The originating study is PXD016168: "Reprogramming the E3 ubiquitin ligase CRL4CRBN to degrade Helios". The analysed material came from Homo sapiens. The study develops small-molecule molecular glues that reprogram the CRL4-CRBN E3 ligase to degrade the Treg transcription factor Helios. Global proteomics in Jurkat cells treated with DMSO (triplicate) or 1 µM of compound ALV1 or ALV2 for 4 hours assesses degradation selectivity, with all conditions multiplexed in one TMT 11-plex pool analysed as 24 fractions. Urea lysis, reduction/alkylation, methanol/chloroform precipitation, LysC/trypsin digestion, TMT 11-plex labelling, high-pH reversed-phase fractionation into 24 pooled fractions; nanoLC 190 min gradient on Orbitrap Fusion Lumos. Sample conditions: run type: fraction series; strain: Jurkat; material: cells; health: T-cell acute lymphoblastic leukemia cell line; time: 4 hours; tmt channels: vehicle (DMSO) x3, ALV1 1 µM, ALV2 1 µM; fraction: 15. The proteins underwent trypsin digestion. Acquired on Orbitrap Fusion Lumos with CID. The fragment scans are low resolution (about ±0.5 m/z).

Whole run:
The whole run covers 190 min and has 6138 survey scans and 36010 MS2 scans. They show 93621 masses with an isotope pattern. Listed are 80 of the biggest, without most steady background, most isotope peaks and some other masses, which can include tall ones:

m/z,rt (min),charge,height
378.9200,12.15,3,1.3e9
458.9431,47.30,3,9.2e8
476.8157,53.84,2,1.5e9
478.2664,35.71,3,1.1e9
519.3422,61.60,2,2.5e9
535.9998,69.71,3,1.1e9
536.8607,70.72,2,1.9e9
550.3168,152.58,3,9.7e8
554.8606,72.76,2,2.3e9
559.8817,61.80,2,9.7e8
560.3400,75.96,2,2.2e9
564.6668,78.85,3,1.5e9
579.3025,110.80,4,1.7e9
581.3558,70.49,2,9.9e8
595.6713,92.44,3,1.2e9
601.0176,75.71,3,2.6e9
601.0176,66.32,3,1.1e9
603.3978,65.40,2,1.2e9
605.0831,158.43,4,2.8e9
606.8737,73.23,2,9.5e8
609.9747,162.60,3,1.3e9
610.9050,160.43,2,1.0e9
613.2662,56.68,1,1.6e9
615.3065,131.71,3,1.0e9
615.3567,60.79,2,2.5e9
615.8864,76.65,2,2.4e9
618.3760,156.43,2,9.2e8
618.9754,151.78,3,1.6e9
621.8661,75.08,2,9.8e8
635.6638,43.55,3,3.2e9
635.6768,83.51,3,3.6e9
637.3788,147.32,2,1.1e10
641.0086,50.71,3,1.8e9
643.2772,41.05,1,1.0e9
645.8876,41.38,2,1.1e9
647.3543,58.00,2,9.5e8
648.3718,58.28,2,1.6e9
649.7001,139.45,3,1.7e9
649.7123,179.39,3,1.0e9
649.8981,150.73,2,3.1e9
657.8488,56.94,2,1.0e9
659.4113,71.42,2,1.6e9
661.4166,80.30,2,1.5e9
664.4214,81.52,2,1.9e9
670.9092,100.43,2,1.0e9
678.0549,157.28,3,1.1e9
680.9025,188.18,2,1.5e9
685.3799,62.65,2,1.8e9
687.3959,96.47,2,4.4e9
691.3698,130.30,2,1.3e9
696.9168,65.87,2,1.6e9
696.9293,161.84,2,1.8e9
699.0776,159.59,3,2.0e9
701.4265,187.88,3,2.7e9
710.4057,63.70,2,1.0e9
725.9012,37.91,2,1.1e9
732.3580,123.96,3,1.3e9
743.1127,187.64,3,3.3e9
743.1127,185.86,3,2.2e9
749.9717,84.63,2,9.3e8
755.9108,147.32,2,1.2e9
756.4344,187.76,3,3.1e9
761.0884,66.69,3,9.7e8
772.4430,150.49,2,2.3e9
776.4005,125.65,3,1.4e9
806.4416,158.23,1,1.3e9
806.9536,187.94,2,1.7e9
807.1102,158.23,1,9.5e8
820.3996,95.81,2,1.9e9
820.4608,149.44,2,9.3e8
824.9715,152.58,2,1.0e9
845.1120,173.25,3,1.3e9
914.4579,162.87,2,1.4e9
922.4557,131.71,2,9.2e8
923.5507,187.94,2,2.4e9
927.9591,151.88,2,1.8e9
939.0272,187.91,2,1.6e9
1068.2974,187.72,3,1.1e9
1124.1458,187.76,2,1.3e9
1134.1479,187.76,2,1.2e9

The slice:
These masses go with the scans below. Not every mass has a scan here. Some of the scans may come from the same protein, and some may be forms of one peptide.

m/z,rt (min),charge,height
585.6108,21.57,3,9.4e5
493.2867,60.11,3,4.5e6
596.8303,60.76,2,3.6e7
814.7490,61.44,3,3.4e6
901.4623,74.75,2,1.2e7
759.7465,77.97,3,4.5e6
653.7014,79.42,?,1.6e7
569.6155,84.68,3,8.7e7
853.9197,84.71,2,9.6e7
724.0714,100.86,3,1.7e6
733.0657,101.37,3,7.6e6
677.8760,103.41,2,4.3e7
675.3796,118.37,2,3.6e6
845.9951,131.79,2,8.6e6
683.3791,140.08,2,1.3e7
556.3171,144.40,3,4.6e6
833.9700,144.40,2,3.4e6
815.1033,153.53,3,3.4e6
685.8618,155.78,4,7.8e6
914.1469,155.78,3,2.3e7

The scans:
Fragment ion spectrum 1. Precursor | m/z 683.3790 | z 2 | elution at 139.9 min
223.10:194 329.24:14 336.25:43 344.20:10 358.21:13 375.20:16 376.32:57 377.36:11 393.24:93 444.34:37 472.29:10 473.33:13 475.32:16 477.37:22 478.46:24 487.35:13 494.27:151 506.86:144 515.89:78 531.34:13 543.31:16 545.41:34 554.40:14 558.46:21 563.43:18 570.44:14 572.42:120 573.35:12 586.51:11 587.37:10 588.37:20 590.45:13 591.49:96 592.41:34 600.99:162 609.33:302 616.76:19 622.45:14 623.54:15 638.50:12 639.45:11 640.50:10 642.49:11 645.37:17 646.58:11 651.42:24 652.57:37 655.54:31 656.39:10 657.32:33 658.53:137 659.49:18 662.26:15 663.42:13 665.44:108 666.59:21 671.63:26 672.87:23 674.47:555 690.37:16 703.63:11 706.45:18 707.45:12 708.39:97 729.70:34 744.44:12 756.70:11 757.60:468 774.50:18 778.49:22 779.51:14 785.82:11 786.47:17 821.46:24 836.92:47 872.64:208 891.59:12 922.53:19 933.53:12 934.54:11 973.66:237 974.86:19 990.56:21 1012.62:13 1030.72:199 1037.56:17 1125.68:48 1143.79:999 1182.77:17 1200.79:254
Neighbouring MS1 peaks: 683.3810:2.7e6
Peptide: (tmt)-TLTIVDTGIGM(ox)
Certainty: 50%
Other possibilities: (tmt)-TLTLVDTGIGM(ox) (prob. 50%)
From: Heat shock protein HSP 90-beta (HSP90AB1, P08238) (or a close relative)
Fragment assignments (first sequence): 1143.79 b9+ | 674.47 prec-H2O++ | 757.60 b5+ | 609.33 y6+ | 1200.79 b10+ | 973.66 b7+ | 872.64 b6+ | 1030.72 b8+ | 223.10 y2+ | 494.27 y5+ | 658.53 b4+ | 708.39 y7+ | 393.24 y4+ | 376.32 y4-NH3+ | 1125.68 b9-H2O+ | 336.25 y3+ | 444.34 b2+ | 545.41 b3+ | 821.46 y8+ | 659.49 b4+ 13C | 377.36 y4-NH3+ 13C

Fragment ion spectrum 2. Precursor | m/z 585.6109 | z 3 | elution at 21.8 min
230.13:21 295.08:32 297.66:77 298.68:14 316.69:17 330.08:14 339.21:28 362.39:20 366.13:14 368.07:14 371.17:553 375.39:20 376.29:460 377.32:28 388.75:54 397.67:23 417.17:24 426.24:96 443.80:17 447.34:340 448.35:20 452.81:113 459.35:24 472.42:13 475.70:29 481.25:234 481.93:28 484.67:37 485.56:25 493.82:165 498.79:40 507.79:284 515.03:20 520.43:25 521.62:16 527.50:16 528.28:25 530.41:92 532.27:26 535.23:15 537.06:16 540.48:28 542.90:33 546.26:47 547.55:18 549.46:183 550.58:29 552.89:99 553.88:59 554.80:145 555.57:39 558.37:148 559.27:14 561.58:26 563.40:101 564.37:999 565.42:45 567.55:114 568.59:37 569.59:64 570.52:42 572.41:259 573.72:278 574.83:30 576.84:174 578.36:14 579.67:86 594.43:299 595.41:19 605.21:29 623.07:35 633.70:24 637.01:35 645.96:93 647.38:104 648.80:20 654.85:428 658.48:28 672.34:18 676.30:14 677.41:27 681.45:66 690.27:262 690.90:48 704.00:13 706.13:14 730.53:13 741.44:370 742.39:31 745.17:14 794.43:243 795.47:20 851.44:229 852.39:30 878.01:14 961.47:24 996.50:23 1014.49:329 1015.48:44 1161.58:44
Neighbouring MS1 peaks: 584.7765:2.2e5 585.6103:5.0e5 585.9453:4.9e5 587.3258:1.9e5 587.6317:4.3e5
Peptide: (tmt)-DNSTM(ox)GYM(diox)MAK(tmt)
Certainty: 75%
Other possibilities: (tmt)-DNSTM(ox)GYMM(diox)AK(tmt) (prob. 15%)
From: Heat shock protein HSP 90-beta (HSP90AB1, P08238) (or a close relative)
Fragment assignments (first sequence): 371.17 y4++ | 376.29 y1+ | 654.85 b9++ | 741.44 y4+ | 447.34 y2+ | 1014.49 b7+ | 507.79 b7++ | 690.27 b10++ | 794.43 b5+ | 481.25 y6++ | 851.44 b6+ | 554.80 y7++ | 452.81 y5++ | 647.38 b4+ | 426.24 b6++ | 645.96 b9-H2O++ | 579.67 prec-H2O+++ | 388.75 b5-H2O++ | 1015.48 b7+ 13C | 498.79 b7-H2O++ | 742.39 y4+ 13C | 852.39 b6+ 13C | 377.32 y1+ 13C | 528.28 b3-H2O+ | 459.35 b2+ | 961.47 y6+ | 996.50 b7-H2O+ | 795.47 b5+ 13C | 448.35 y2+ 13C

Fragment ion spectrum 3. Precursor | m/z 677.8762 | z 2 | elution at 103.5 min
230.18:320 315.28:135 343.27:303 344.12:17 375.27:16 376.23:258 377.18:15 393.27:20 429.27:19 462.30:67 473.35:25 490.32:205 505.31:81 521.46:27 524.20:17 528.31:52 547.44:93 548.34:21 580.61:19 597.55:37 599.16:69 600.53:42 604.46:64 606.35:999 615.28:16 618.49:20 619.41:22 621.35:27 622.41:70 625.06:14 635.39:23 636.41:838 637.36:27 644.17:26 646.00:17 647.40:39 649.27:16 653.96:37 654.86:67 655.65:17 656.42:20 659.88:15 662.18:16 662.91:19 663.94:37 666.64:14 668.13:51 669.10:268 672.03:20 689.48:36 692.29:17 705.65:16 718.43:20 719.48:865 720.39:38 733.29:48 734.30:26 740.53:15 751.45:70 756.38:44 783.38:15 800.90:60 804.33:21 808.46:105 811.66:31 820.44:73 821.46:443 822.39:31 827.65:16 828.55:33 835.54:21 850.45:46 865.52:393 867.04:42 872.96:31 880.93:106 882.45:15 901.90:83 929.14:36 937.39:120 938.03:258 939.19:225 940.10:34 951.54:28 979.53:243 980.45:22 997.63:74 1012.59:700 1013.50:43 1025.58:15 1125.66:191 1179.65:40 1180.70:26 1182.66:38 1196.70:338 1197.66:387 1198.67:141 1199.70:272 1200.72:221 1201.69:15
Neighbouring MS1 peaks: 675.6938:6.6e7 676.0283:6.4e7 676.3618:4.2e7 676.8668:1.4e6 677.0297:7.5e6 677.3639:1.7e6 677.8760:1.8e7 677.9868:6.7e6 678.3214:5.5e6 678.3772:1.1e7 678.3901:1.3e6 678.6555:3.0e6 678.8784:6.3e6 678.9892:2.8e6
Peptide: (tmt)-LFGGDMEK(tmt)
Certainty: 99%
Other possibilities: n/a
From: Rho GTPase-activating protein 4 (ARHGAP4, P98171)
Fragment assignments: 719.48 b5+ | 636.41 y3+ | 1012.59 y7+ | 865.52 y6+ | 343.27 b1+ | 669.10 prec-H2O++ | 376.23 y1+ or y4++ | 979.53 b7+ | 490.32 b2+ | 315.28 a1+ | 808.46 y5+ | 547.44 b3+ | 505.31 y2+ | 751.45 y4+ | 462.30 a2+ | 604.46 b4+ | 850.45 b6+ | 1013.50 y7+ 13C | 720.39 b5+ 13C | 951.54 a7+ | 637.36 y3+ 13C | 619.41 y3-NH3+ | 980.45 b7+ 13C | 548.34 b3+ 13C

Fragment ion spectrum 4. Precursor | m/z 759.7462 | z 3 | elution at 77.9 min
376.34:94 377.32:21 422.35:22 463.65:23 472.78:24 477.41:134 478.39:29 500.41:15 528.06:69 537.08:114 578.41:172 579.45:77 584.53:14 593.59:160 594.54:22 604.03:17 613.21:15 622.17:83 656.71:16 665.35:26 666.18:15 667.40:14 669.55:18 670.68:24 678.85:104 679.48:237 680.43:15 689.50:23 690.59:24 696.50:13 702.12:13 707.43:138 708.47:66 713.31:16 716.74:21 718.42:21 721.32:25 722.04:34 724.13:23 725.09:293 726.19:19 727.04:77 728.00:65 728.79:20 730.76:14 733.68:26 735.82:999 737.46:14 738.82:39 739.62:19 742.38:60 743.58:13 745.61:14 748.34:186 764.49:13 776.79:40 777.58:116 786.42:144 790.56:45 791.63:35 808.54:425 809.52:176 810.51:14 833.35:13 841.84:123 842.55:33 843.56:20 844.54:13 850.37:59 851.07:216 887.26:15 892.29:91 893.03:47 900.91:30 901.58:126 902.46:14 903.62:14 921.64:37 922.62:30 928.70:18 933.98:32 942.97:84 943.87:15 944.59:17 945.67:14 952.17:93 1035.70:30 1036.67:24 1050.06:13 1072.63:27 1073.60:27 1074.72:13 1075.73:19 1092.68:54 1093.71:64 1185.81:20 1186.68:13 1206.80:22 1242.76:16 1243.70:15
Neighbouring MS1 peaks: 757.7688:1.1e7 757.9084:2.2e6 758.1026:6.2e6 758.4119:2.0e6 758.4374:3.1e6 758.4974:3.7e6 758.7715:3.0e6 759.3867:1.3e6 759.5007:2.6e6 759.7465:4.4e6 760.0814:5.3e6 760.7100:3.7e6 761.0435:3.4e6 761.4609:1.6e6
Peptide: (tmt)-HSNQFTQLGNITETTK(tmt)
Certainty: 99%
Other possibilities: n/a
From: Coiled-coil and C2 domain-containing protein 1A (CC2D1A, Q6P1N0)
Fragment assignments: 735.82 b11++ | 808.54 y5+ | 809.52 y5+ 13C | 578.41 y3+ | 593.59 b8++ | 707.43 y4+ | 477.41 y2+ | 537.08 b7++ | 678.85 b10++ | 376.34 y1+ | 892.29 b14-H2O++ | 942.97 b15-NH3++ or b15-H2O++ | 622.17 b9++ | 579.45 y3+ 13C | 708.47 y4+ 13C | 1092.68 y8+ | 790.56 y5-H2O+ | 921.64 y6+ | 1035.70 y7+ | 478.39 y2+ 13C | 1072.63 b7+ | 1036.67 y7+ 13C | 472.78 b6++ | 689.50 y4-H2O+ | 422.35 b5++ | 377.32 y1+ 13C

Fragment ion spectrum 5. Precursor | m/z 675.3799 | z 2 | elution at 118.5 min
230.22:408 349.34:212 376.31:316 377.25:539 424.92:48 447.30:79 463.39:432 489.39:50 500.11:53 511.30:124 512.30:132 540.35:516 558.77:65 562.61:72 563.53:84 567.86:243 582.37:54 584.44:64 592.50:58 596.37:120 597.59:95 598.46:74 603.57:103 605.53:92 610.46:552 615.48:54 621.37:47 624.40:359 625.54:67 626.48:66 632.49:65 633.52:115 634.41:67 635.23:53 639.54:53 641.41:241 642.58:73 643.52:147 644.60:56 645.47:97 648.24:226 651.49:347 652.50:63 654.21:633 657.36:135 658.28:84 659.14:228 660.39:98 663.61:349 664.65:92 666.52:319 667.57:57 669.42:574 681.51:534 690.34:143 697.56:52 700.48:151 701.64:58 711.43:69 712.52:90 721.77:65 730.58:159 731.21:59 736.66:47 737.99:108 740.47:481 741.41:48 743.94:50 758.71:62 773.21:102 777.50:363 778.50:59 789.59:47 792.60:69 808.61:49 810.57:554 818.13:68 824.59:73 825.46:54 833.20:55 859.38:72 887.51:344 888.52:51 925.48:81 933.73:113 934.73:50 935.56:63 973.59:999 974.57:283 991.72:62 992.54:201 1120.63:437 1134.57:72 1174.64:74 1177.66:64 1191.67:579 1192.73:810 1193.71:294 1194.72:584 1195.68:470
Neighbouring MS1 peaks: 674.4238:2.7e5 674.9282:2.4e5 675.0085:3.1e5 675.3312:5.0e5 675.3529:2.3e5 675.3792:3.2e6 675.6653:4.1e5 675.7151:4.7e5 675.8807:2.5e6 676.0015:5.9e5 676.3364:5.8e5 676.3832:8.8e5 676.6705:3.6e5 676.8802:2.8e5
Peptide: (tmt)-FYEAFSK(tmt)
Certainty: 99%
Other possibilities: n/a
From: Heat shock protein HSP 90-beta (HSP90AB1, P08238)
Fragment assignments: 973.59 y6+ | 669.42 b3+ | 810.57 y5+ | 610.46 y3+ | 377.25 b1+ | 681.51 y4+ | 540.35 b2+ | 740.47 b4+ | 463.39 y2+ | 651.49 b3-H2O+ | 887.51 b5+ | 666.52 prec-H2O++ | 376.31 y1+ | 974.57 b6+ | 641.41 a3+ | 349.34 a1+ | 512.30 a2+ | 792.60 y5-H2O+ | 652.50 b3-H2O+ 13C | 592.50 y3-H2O+ | 888.52 b5+ 13C | 741.41 b4+ 13C

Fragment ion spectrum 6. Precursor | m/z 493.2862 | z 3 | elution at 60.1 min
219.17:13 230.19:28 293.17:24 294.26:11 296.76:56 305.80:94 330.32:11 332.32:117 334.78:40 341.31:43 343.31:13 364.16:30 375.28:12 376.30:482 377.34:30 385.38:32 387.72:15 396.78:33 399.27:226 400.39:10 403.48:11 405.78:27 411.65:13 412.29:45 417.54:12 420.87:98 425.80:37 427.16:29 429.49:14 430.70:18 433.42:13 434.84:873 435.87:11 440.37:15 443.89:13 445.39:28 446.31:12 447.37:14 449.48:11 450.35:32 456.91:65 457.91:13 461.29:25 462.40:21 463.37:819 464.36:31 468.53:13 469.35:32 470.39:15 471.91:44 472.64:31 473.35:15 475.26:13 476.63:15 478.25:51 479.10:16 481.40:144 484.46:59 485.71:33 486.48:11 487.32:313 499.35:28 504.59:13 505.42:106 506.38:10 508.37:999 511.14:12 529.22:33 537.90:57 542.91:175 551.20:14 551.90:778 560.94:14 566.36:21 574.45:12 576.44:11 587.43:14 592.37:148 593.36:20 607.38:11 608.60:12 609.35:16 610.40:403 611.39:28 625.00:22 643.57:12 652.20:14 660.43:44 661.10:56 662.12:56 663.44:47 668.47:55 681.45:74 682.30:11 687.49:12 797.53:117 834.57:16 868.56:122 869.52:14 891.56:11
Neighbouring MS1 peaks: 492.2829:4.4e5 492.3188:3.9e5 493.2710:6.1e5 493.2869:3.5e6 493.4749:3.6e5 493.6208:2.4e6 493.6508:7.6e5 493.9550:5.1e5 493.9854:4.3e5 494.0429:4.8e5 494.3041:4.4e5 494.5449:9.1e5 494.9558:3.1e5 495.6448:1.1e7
Relative to scan 5, this peptide measures about 128.09 Da heavier. The peaks in common include scan 5's y1+, y2+, y3+ and y4+. Shifted by that mass: scan 5's b1+ to 505.42 (b2+ here), b2+ to 668.47 (b3+ here), b3+ to 797.53 (b4+ here), b4+ to 868.56 (b5+ here).
Peptide: K(tmt)FYEAFSK(tmt)
Certainty: 80%
Other possibilities: (tmt)-KFYEAFSK(tmt) (prob. 15%)
From: Heat shock protein HSP 90-beta (HSP90AB1, P08238)
Fragment assignments (first sequence): 508.37 b6++ | 434.84 b5++ | 463.37 y2+ | 551.90 b7++ | 376.30 y1+ | 610.40 y3+ | 399.27 b4++ | 542.91 b7-H2O++ | 592.37 y3-H2O+ | 868.56 b5+ | 797.53 b4+ | 332.32 y4-H2O++ | 505.42 b2+ | 305.80 y3++ | 681.45 y4+ | 668.47 b3+ | 663.44 y4-H2O+ | 341.31 y4++ | 334.78 b3++ | 464.36 y2+ 13C | 377.34 y1+ 13C | 445.39 y2-H2O+ | 611.39 y3+ 13C | 405.78 y5++ | 593.36 y3-H2O+ 13C | 869.52 b5+ 13C | 446.31 y2-H2O+ 13C | 682.30 y4+ 13C | 506.38 b2+ 13C

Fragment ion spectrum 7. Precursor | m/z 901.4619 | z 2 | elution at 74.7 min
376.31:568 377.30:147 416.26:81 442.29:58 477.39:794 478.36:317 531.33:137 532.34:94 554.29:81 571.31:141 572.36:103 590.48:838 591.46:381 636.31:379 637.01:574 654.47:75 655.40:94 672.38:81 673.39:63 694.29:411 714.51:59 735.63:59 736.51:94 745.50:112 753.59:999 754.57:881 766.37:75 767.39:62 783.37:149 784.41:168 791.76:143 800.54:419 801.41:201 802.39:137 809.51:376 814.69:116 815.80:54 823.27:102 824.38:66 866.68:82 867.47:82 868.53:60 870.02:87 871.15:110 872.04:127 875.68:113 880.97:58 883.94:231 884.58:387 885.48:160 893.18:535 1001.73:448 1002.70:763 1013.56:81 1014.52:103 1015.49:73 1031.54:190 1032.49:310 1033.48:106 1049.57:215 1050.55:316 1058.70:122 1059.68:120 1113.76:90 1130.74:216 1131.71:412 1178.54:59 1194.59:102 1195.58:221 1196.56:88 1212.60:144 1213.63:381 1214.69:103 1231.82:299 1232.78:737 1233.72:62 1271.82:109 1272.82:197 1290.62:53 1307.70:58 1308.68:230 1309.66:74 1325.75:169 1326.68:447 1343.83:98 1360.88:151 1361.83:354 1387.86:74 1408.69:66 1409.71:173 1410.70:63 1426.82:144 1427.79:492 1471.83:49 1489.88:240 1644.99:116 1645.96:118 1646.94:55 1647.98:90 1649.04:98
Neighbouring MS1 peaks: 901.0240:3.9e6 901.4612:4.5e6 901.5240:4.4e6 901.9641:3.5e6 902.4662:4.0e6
Peptide: GQQQETETFYLTK(tmt)
Certainty: 99%
Other possibilities: n/a
From: Rho GTPase-activating protein 4 (ARHGAP4, P98171)
Fragment assignments: 753.59 y4+ | 590.48 y3+ | 477.39 y2+ | 376.31 y1+ | 1001.73 y6+ | 591.46 y3+ 13C | 478.36 y2+ 13C | 1032.49 b9-NH3+ | 1231.82 y8+ | 1308.68 b11-NH3+ | 1195.58 b10-NH3+ | 1130.74 y7+ | 1049.57 b9+ | 1031.54 b9-H2O+ | 1409.71 b12-NH3+ | 1325.75 b11+ | 784.41 b7-NH3+ | 1360.88 y9+ | 783.37 b7-H2O+ | 377.30 y1+ 13C | 1212.60 b10+ | 1426.82 b12+ | 571.31 b5+ | 1033.48 b9-NH3+ 13C | 1194.59 b10-H2O+ | 736.51 y4-NH3+ | 655.40 b6-NH3+ | 1196.56 b10-NH3+ 13C | 554.29 b5-NH3+ | 672.38 b6+ | 654.47 b6-H2O+ | 1309.66 b11-NH3+ 13C | 1408.69 b12-H2O+ | 1410.70 b12-NH3+ 13C | 735.63 y4-H2O+ | 442.29 b4+ | 1307.70 b11-H2O+ | 1471.83 y10-NH3+

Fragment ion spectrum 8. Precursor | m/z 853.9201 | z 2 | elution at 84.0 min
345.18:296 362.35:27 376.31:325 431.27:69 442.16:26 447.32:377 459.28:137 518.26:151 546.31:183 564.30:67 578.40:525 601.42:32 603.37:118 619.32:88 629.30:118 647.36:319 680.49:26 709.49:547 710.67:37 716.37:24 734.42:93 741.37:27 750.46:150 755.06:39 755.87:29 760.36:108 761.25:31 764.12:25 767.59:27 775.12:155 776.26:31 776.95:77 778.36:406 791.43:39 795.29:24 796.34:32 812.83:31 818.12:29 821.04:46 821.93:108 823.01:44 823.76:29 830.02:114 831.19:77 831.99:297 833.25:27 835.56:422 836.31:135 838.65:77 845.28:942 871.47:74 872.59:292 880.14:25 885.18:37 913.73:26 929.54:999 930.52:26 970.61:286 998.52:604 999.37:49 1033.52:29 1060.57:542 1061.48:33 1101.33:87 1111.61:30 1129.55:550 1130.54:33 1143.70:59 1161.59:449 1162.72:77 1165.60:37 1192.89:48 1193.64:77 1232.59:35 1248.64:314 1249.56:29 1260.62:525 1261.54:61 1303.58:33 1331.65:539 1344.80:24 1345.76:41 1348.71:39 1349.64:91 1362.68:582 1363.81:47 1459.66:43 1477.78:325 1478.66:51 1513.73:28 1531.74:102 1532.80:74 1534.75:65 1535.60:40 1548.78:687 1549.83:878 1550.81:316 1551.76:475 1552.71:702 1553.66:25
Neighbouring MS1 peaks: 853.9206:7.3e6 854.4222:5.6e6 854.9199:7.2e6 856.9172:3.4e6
Peptide: (tmt)-DNSTMGYMMAK(tmt)
Certainty: 99%
Other possibilities: n/a
From: Heat shock protein HSP 90-beta (HSP90AB1, P08238) (or a close relative)
Fragment assignments: 929.54 y6+ | 845.28 prec-H2O++ | 998.52 b7+ | 1362.68 y10+ | 1129.55 b8+ | 709.49 y4+ | 1060.57 y7+ | 1331.65 b10+ | 578.40 y3+ | 1260.62 b9+ | 1161.59 y8+ | 835.56 b6+ | 778.36 b5+ | 447.32 y2+ | 376.31 y1+ | 647.36 b4+ | 1248.64 y9+ | 345.18 b1+ | 872.59 y5+ | 546.31 b3+ | 518.26 a3+ | 750.46 a5+ | 459.28 b2+ | 629.30 b4-H2O+ | 760.36 b5-H2O+ | 619.32 a4+ | 1162.72 y8+ 13C | 431.27 a2+ | 1261.54 b9+ 13C | 1143.70 y8-H2O+ | 999.37 b7+ 13C | 1363.81 y10+ 13C | 710.67 y4+ 13C | 1232.59 a9+ | 1130.54 b8+ 13C | 1061.48 y7+ 13C | 1303.58 a10+ | 761.25 b5-H2O+ 13C | 1111.61 b8-H2O+ | 1249.56 y9+ 13C | 930.52 y6+ 13C | 442.16 b2-NH3+

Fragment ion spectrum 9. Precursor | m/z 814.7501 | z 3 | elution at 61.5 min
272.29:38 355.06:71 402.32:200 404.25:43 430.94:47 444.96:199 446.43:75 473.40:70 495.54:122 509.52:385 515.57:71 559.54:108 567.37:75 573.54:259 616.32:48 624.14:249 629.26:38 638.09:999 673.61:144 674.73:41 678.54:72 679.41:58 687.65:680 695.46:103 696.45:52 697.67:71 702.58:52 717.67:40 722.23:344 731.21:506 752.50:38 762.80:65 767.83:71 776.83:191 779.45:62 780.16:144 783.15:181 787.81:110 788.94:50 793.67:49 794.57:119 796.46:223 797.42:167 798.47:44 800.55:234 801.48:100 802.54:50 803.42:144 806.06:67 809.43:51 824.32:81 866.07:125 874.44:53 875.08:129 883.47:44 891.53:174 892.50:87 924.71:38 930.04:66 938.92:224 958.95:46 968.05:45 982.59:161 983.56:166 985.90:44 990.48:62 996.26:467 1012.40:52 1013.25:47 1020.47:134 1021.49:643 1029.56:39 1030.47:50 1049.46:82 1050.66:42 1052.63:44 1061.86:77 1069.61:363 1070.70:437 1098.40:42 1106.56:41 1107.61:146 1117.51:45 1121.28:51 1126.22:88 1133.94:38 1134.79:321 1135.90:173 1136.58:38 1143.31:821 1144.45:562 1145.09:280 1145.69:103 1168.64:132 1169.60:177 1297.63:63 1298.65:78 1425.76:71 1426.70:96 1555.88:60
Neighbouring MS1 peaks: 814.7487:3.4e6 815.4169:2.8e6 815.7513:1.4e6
Peptide: (tmt)-GDK(tmt)EEQEVSWTQYTQR
Certainty: 99%
Other possibilities: n/a
From: Rho GTPase-activating protein 4 (ARHGAP4, P98171)
Fragment assignments: 638.09 b7++ | 687.65 b8++ | 1021.49 y14++ | 731.21 b9++ | 1070.70 b14++ | 509.52 b5++ | 1069.61 y8+ | 722.23 b9-H2O++ | 1134.79 b15++ | 573.54 b6++ | 938.92 b12++ | 796.46 y6+ | 402.32 b2+ | 444.96 b4++ | 982.59 y7+ | 1020.47 b13++ | 1168.64 y9+ | 695.46 y5+ | 824.32 b10++ | 567.37 y4+ | 1425.76 y11+ | 1297.63 y10+ | 779.45 y6-NH3+ | 874.44 b11++ | 696.45 y5+ 13C | 404.25 y3+

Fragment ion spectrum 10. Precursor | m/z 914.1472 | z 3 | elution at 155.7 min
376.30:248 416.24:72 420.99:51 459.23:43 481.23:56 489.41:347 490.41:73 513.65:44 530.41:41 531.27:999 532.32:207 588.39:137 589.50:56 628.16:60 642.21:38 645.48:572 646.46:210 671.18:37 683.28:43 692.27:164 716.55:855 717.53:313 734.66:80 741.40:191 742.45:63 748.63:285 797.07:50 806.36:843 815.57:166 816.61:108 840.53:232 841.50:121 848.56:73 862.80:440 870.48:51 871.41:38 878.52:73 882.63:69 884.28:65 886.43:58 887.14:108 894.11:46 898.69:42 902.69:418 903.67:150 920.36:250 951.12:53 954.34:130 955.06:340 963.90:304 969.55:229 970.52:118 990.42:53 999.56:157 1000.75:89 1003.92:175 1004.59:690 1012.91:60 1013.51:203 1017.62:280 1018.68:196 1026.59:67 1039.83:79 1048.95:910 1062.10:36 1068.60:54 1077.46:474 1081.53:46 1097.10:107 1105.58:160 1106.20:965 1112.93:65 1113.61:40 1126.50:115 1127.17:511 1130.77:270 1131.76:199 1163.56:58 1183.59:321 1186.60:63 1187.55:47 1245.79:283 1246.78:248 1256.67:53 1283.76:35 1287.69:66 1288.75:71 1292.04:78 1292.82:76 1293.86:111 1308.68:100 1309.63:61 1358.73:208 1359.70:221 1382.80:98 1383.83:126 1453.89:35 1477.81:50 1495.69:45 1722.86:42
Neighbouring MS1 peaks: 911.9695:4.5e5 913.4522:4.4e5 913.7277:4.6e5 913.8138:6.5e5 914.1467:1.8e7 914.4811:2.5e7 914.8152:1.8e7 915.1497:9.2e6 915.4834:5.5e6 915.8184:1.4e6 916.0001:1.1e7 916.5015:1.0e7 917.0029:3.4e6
Peptide: (tmt)-GEDPLVEGC(cam)TAHDLDSVAGVLK(tmt)
Certainty: 99%
Other possibilities: n/a
From: Rho GTPase-activating protein 4 (ARHGAP4, P98171)
Fragment assignments: 531.27 b3+ | 1048.95 b18++ | 716.55 y5+ | 806.36 b13++ | 645.48 y4+ | 1077.46 b19++ | 862.80 b14++ | 902.69 y7+ | 489.41 y2+ | 717.53 y5+ 13C | 963.90 b16++ | 748.63 b12++ | 1245.79 y10+ | 1017.62 y8+ | 1130.77 y9+ | 920.36 b15++ | 1246.78 y10+ 13C | 376.30 y1+ | 840.53 b6+ | 969.55 b7+ | 1359.70 b11+ 13C | 646.46 y4+ 13C | 1358.73 b11+ | 532.32 b3+ 13C | 1131.76 y9+ 13C | 1018.68 y8+ 13C | 741.40 b5+ | 1003.92 b17-H2O++ | 815.57 y6+ | 692.27 y11++ | 1105.58 y19++ | 999.56 y8-H2O+ | 903.67 y7+ 13C | 588.39 y3+ | 841.50 b6+ 13C | 970.52 b7+ 13C | 1126.50 b20++ | 816.61 y6+ 13C | 1382.80 y11+ | 490.41 y2+ 13C | 416.24 b2+ | 1026.59 b8+ | 1287.69 b10+ | 1186.60 b9+ | 742.45 b5+ 13C | 886.43 y15++ | 589.50 y3+ 13C | 951.12 y16++ | 1477.81 b12-H2O+ | 1187.55 b9+ 13C | 1495.69 b12+ | 1453.89 y12+

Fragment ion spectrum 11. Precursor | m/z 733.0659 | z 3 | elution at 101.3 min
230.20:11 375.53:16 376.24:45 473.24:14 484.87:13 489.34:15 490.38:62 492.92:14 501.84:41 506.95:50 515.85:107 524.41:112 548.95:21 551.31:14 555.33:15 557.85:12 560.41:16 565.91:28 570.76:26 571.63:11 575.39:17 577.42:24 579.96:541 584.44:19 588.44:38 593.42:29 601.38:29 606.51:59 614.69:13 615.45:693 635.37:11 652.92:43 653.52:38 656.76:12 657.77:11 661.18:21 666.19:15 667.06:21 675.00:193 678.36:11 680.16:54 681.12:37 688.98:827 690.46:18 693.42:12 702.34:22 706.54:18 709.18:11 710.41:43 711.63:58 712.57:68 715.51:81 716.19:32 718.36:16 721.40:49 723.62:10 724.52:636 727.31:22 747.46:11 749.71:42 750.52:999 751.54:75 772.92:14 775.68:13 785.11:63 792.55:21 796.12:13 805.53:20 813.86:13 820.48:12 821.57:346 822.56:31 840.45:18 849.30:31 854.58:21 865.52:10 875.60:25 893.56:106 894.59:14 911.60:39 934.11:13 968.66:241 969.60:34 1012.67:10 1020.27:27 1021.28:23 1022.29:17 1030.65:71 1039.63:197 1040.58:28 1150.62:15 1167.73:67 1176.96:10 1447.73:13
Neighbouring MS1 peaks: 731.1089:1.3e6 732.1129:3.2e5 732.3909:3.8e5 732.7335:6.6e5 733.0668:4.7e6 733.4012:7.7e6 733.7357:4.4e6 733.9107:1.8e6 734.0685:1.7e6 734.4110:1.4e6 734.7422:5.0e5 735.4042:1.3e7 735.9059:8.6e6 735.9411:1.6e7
Peptide: (tmt)-TASVFGTHQAFAPYNK(tmt)
Certainty: 99%
Other possibilities: n/a
From: Probable E3 ubiquitin-protein ligase DTX2 (DTX2, Q86UW9)
Fragment assignments: 750.52 y4+ | 688.98 b11++ | 615.45 b10++ | 724.52 b12++ | 579.96 b9++ | 821.57 y5+ | 968.66 y6+ | 1039.63 y7+ | 515.85 b8++ | 893.56 b7+ | 715.51 b12-H2O++ | 751.54 y4+ 13C | 1030.65 b8+ | 1167.73 y8+ | 490.38 y2+ | 606.51 b10-H2O++ | 506.95 b8-H2O++ | 652.92 y9++ | 911.60 b15++ | 653.52 y3+ | 588.44 b4+ | 969.60 y6+ 13C | 822.56 y5+ 13C | 1040.58 y7+ 13C | 875.60 b7-H2O+ | 792.55 b6+ | 854.58 b14++ | 894.59 b7+ 13C

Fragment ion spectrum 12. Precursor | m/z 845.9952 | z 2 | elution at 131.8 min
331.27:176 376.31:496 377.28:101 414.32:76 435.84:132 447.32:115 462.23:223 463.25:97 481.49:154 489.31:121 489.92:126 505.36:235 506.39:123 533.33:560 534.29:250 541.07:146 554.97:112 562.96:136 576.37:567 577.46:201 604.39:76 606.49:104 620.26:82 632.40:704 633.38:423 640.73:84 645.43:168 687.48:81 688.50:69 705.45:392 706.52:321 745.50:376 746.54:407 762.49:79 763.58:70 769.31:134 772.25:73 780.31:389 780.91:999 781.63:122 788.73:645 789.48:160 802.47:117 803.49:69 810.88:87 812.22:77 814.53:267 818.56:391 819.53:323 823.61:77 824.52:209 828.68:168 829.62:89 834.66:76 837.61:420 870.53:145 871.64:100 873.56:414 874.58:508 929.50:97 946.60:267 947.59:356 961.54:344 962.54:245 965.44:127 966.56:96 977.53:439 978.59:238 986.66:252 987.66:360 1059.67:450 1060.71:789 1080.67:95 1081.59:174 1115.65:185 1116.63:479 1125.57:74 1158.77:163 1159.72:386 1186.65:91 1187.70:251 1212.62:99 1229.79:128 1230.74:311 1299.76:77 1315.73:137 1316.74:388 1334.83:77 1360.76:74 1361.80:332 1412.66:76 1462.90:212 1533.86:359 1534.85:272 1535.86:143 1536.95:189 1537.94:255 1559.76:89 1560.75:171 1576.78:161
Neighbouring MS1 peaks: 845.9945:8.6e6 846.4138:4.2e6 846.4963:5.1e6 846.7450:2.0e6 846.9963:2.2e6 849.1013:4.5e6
Peptide: (tmt)-TMAVLQIEAEK(tmt)
Certainty: 99%
Other possibilities: n/a
From: NADH dehydrogenase [ubiquinone] 1 beta subcomplex subunit 5, mitochondrial (NDUFB5, O43674)
Fragment assignments: 632.40 b4+ | 576.37 y3+ | 533.33 b3+ | 376.31 y1+ | 1059.67 y7+ | 873.56 b6+ | 705.45 y4+ | 818.56 y5+ | 745.50 b5+ | 946.60 y6+ | 986.66 b7+ | 534.29 b3+ 13C | 505.36 y2+ or a3+ | 462.23 b2+ | 577.46 y3+ 13C | 1115.65 b8+ | 331.27 b1+ | 1158.77 y8+ | 1315.73 b10+ | 1229.79 y9+ | 377.28 y1+ 13C | 929.50 y6-NH3+ | 1186.65 b9+ | 604.39 a4+ | 1360.76 y10+

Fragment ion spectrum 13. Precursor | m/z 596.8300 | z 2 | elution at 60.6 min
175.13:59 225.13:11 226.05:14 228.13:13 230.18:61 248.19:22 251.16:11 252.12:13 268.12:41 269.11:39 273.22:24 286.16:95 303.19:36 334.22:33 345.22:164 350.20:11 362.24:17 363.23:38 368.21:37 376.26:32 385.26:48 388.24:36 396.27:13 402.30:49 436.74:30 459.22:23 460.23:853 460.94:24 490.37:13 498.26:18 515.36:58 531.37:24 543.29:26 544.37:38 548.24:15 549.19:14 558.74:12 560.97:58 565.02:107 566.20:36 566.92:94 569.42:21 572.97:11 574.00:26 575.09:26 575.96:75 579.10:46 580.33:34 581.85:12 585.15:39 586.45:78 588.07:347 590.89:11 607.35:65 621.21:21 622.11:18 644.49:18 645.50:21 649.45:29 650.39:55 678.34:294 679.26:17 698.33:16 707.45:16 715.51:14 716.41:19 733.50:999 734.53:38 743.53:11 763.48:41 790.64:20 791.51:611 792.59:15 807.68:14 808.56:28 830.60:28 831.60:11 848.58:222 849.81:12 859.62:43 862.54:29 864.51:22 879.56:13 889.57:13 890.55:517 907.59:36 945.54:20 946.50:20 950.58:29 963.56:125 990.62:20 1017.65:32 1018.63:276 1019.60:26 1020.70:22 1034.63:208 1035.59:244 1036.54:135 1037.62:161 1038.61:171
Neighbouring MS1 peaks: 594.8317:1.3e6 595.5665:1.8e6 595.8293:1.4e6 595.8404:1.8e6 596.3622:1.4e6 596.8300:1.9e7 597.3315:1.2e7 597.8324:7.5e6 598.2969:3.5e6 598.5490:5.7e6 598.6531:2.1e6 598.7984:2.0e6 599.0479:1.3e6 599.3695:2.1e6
Peptide: (tmt)-DDFALVQR
Certainty: 99%
Other possibilities: n/a
From: Coiled-coil and C2 domain-containing protein 1A (CC2D1A, Q6P1N0)
Fragment assignments: 733.50 y6+ | 460.23 b2+ | 791.51 b5+ | 890.55 b6+ | 588.07 prec-H2O++ | 678.34 b4+ | 1018.63 b7+ | 848.58 y7+ | 345.22 b1+ | 286.16 y2-NH3+ | 586.45 y5+ | 607.35 b3+ | 175.13 y1+ | 515.36 y4+ | 650.39 a4+ | 402.30 y3+ | 385.26 y3-NH3+ | 763.48 a5+ | 734.53 y6+ 13C | 303.19 y2+ | 862.54 a6+ | 830.60 y7-H2O+ | 1019.60 b7+ 13C | 569.42 y5-NH3+ | 990.62 a7+ | 679.26 b4+ 13C | 792.59 b5+ 13C | 831.60 y7-H2O+ 13C

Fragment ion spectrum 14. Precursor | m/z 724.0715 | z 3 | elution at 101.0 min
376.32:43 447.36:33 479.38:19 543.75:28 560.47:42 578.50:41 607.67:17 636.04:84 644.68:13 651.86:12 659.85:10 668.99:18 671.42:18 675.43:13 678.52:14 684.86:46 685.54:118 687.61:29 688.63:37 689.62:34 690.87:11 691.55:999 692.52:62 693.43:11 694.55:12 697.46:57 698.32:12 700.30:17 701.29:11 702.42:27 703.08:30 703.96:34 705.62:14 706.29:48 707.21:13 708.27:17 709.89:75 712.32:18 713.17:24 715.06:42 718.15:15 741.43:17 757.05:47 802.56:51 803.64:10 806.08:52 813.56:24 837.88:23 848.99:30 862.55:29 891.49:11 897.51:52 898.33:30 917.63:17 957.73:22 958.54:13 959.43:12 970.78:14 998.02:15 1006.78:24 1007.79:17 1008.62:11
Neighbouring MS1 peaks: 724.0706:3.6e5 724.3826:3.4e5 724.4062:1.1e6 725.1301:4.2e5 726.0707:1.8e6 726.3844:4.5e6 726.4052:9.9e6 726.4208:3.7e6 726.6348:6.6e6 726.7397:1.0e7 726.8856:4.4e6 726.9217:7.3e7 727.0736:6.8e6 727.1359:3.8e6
Peptide: (tmt)-K(tmt)LQEES(ph)DLELAK(tmt)
Certainty: 98%
Other possibilities: n/a
From: Isoform 2 of Eukaryotic translation initiation factor 3 subunit J (EIF3J, O75822-2) (or a close relative)
Fragment assignments: 691.55 prec-H3PO4+++ | 636.04 b7-H3PO4++ | 806.08 b9++ | 802.56 y5+ | 757.05 b9-H3PO4++ | 684.86 b7++ | 376.32 y1+ | 560.47 y3+ | 578.50 b6-H3PO4++ | 447.36 y2+ | 848.99 b11-H3PO4++ | 862.55 b10++ | 813.56 b10-H3PO4++ | 957.73 b4+ | 958.54 b4+ 13C | 803.64 y5+ 13C

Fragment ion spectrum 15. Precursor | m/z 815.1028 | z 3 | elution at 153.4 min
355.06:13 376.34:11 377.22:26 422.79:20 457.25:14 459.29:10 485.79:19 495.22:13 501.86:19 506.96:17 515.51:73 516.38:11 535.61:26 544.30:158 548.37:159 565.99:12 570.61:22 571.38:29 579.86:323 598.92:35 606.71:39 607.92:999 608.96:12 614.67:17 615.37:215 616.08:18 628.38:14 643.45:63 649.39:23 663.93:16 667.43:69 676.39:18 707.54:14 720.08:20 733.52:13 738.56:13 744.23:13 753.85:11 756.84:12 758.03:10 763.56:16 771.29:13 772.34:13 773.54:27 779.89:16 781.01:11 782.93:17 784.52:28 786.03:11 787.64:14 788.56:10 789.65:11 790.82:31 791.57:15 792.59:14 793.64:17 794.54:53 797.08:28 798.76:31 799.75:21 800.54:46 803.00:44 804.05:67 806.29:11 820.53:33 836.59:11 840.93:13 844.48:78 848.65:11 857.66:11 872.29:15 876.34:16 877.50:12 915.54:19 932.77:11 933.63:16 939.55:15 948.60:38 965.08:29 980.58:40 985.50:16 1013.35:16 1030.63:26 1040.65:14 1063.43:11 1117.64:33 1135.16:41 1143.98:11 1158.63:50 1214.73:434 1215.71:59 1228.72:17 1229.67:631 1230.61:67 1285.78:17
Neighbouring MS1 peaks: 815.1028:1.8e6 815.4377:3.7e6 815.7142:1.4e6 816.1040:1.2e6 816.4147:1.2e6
Peptide: (tmt)-LNTTNAWGAAPPSLGSQPLYR
Certainty: 99%
Other possibilities: n/a
From: Probable E3 ubiquitin-protein ligase DTX2 (DTX2, Q86UW9)
Fragment assignments: 607.92 y11++ | 1229.67 b10+ | 1214.73 y11+ | 579.86 b9++ | 615.37 b10++ | 548.37 y4+ | 544.30 b8++ | 844.48 b6+ | 1230.61 b10+ 13C | 643.45 y12++ | 1215.71 y11+ 13C | 1158.63 b9+ | 800.54 y15++ | 1135.16 b20++ | 948.60 b17++ | 598.92 y11-H2O++ | 1117.64 y10+ | 820.53 y7+ | 773.54 b5+ | 1030.63 b7+

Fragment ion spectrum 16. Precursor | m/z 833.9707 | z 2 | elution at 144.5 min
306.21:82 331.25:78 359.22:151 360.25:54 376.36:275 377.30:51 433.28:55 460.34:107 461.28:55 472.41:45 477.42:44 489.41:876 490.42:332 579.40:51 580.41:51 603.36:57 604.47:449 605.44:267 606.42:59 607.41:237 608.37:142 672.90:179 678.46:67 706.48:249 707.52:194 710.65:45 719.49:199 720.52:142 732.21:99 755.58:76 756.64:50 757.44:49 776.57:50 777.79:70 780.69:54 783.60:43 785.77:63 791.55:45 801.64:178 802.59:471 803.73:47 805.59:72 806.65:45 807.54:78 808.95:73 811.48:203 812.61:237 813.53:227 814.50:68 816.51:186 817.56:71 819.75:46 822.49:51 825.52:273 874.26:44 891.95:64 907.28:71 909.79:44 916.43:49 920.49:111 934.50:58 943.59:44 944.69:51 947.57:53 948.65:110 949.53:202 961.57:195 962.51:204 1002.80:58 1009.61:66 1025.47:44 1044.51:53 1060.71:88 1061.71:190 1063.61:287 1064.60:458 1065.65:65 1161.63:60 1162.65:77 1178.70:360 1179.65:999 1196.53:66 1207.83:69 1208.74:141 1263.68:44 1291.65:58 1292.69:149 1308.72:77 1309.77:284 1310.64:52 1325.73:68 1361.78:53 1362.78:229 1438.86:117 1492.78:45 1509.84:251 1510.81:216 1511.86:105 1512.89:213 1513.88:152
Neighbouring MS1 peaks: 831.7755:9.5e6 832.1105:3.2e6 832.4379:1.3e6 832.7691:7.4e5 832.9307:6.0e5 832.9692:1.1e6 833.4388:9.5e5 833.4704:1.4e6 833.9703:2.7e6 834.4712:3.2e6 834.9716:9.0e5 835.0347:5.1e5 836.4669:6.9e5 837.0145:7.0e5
Peptide: (tmt)-ETFVEIDDLK(tmt)
Certainty: 99%
Other possibilities: n/a
From: Isoform 2 of Eukaryotic translation initiation factor 3 subunit J (EIF3J, O75822-2)
Fragment assignments: 489.41 y2+ | 604.47 y3+ | 1178.70 b8+ | 490.42 y2+ 13C | 1063.61 b7+ | 376.36 y1+ | 706.48 b4+ | 607.41 b3+ | 719.49 y4+ | 961.57 y6+ | 359.22 b1+ | 948.65 b6+ | 460.34 b2+ | 1060.71 y7+ | 331.25 a1+ | 807.54 a5+ | 1308.72 y9+ | 1207.83 y8+ | 678.46 a4+ | 1291.65 b9+ | 360.25 b1+ 13C | 377.30 y1+ 13C | 579.40 a3+ | 943.59 y6-H2O+

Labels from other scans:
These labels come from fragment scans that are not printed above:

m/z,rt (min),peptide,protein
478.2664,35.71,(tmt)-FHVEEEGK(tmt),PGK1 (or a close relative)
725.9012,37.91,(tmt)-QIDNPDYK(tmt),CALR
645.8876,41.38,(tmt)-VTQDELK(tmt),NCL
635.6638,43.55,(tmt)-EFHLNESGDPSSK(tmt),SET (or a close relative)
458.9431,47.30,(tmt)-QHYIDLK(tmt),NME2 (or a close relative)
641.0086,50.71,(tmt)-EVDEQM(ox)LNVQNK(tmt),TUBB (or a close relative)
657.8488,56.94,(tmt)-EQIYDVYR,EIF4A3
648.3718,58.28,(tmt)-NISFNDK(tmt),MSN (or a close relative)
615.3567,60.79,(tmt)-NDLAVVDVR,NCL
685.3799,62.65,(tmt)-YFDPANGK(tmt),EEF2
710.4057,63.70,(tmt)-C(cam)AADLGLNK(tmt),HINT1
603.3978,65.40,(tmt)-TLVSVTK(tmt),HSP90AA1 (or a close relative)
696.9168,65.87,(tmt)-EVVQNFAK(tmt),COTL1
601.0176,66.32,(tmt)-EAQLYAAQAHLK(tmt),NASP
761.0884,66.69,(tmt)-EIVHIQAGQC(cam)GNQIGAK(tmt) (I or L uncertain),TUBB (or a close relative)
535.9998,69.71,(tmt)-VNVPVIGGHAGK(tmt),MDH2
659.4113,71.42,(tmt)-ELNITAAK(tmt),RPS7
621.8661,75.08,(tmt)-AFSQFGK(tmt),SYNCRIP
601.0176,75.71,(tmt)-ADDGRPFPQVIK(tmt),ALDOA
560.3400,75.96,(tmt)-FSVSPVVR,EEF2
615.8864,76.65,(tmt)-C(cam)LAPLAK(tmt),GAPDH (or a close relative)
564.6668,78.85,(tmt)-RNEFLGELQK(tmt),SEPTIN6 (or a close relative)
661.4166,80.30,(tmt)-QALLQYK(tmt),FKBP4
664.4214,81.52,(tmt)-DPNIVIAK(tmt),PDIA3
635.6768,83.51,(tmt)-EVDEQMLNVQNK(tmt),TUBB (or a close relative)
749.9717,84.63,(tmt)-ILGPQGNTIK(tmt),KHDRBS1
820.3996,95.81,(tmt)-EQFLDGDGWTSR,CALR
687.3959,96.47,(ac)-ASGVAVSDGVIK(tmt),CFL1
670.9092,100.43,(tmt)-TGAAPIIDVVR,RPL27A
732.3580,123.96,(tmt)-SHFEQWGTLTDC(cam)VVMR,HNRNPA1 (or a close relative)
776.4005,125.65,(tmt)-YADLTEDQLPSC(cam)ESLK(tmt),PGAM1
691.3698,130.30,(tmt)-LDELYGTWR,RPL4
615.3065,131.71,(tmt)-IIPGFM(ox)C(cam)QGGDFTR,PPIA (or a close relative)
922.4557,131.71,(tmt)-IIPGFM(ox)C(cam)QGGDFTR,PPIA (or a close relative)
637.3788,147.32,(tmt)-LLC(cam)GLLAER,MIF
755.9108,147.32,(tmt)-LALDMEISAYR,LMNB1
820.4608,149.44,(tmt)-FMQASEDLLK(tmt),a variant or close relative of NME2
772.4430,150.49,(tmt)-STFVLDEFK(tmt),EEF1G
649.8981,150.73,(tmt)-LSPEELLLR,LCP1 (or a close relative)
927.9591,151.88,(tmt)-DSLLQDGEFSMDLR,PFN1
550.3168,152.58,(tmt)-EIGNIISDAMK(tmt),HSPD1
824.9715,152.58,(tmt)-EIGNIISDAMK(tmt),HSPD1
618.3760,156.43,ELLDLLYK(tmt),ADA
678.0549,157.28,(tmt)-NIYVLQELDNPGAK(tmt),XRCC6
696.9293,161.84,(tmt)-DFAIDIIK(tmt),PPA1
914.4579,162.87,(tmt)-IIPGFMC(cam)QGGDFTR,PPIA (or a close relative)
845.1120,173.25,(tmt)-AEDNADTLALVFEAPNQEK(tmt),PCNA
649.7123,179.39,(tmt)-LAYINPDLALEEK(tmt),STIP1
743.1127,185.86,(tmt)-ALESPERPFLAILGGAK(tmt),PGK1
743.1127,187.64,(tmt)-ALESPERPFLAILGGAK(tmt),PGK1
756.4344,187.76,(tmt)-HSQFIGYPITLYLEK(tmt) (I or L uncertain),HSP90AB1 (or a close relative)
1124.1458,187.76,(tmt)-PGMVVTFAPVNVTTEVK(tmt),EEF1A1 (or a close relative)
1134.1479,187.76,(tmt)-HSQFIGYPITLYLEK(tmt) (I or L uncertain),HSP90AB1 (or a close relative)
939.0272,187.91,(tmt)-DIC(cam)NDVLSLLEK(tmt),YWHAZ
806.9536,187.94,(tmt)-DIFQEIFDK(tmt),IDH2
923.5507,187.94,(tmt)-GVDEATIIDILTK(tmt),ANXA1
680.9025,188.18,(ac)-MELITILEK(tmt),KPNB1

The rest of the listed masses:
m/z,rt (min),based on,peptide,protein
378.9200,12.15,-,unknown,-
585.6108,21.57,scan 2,(tmt)-DNSTM(ox)GYM(diox)MAK(tmt) (site uncertain),HSP90AB1 (or a close relative)
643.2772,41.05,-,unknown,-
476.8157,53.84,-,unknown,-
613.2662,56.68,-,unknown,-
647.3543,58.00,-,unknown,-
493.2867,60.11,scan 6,K(tmt)FYEAFSK(tmt) (site uncertain),HSP90AB1
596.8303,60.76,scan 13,(tmt)-DDFALVQR,CC2D1A
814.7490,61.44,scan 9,(tmt)-GDK(tmt)EEQEVSWTQYTQR,ARHGAP4
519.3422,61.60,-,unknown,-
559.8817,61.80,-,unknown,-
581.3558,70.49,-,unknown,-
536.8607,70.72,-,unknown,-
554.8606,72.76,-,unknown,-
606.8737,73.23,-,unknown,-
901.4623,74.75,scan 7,GQQQETETFYLTK(tmt),ARHGAP4
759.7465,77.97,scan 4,(tmt)-HSNQFTQLGNITETTK(tmt),CC2D1A
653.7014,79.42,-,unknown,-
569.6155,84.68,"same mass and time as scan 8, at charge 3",(tmt)-DNSTMGYMMAK(tmt),HSP90AB1 (or a close relative)
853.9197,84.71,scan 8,(tmt)-DNSTMGYMMAK(tmt),HSP90AB1 (or a close relative)
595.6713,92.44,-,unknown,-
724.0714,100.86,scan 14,(tmt)-K(tmt)LQEES(ph)DLELAK(tmt),EIF3J (or a close relative)
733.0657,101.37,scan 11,(tmt)-TASVFGTHQAFAPYNK(tmt),DTX2
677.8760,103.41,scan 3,(tmt)-LFGGDMEK(tmt),ARHGAP4
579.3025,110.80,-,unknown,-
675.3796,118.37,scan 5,(tmt)-FYEAFSK(tmt),HSP90AB1
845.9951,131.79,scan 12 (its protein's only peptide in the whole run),(tmt)-TMAVLQIEAEK(tmt),NDUFB5 (rests on one peptide)
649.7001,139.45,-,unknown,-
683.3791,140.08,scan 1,(tmt)-TLTIVDTGIGM(ox) (I or L uncertain),HSP90AB1 (or a close relative)
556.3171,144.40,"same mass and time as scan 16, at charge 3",(tmt)-ETFVEIDDLK(tmt),EIF3J
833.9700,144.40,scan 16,(tmt)-ETFVEIDDLK(tmt),EIF3J
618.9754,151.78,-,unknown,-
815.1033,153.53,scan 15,(tmt)-LNTTNAWGAAPPSLGSQPLYR,DTX2
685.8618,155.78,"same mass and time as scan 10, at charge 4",(tmt)-GEDPLVEGC(cam)TAHDLDSVAGVLK(tmt),ARHGAP4
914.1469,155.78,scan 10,(tmt)-GEDPLVEGC(cam)TAHDLDSVAGVLK(tmt),ARHGAP4
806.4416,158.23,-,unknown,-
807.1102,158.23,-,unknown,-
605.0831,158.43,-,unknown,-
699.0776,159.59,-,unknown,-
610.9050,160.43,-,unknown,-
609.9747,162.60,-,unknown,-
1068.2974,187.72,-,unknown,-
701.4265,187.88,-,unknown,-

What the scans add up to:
- Scans 1, 2, 5, 6 and 8: 4 peptides of Heat shock protein HSP 90-beta (HSP90AB1, P08238). These scans cover residues 83-93, 428-435 and 613-623 of its 724 residues. 2 of the peptides could also come from a close relative.
- Scans 3, 7, 9 and 10: 4 peptides of Rho GTPase-activating protein 4 (ARHGAP4, P98171). These scans cover residues 431-443, 471-486, 504-511 and 561-582 of its 946 residues.
- Scans 4 and 13: 2 peptides of Coiled-coil and C2 domain-containing protein 1A (CC2D1A, Q6P1N0). These scans cover residues 556-563 and 593-608 of its 951 residues.
- Scans 11 and 15: 2 peptides of Probable E3 ubiquitin-protein ligase DTX2 (DTX2, Q86UW9). These scans cover residues 234-249 and 261-281 of its 622 residues.
- Scans 14 and 16: 2 peptides of Isoform 2 of Eukaryotic translation initiation factor 3 subunit J (EIF3J, O75822-2). These scans cover residues 122-143 of its 204 residues. 1 of the peptides could also come from a close relative.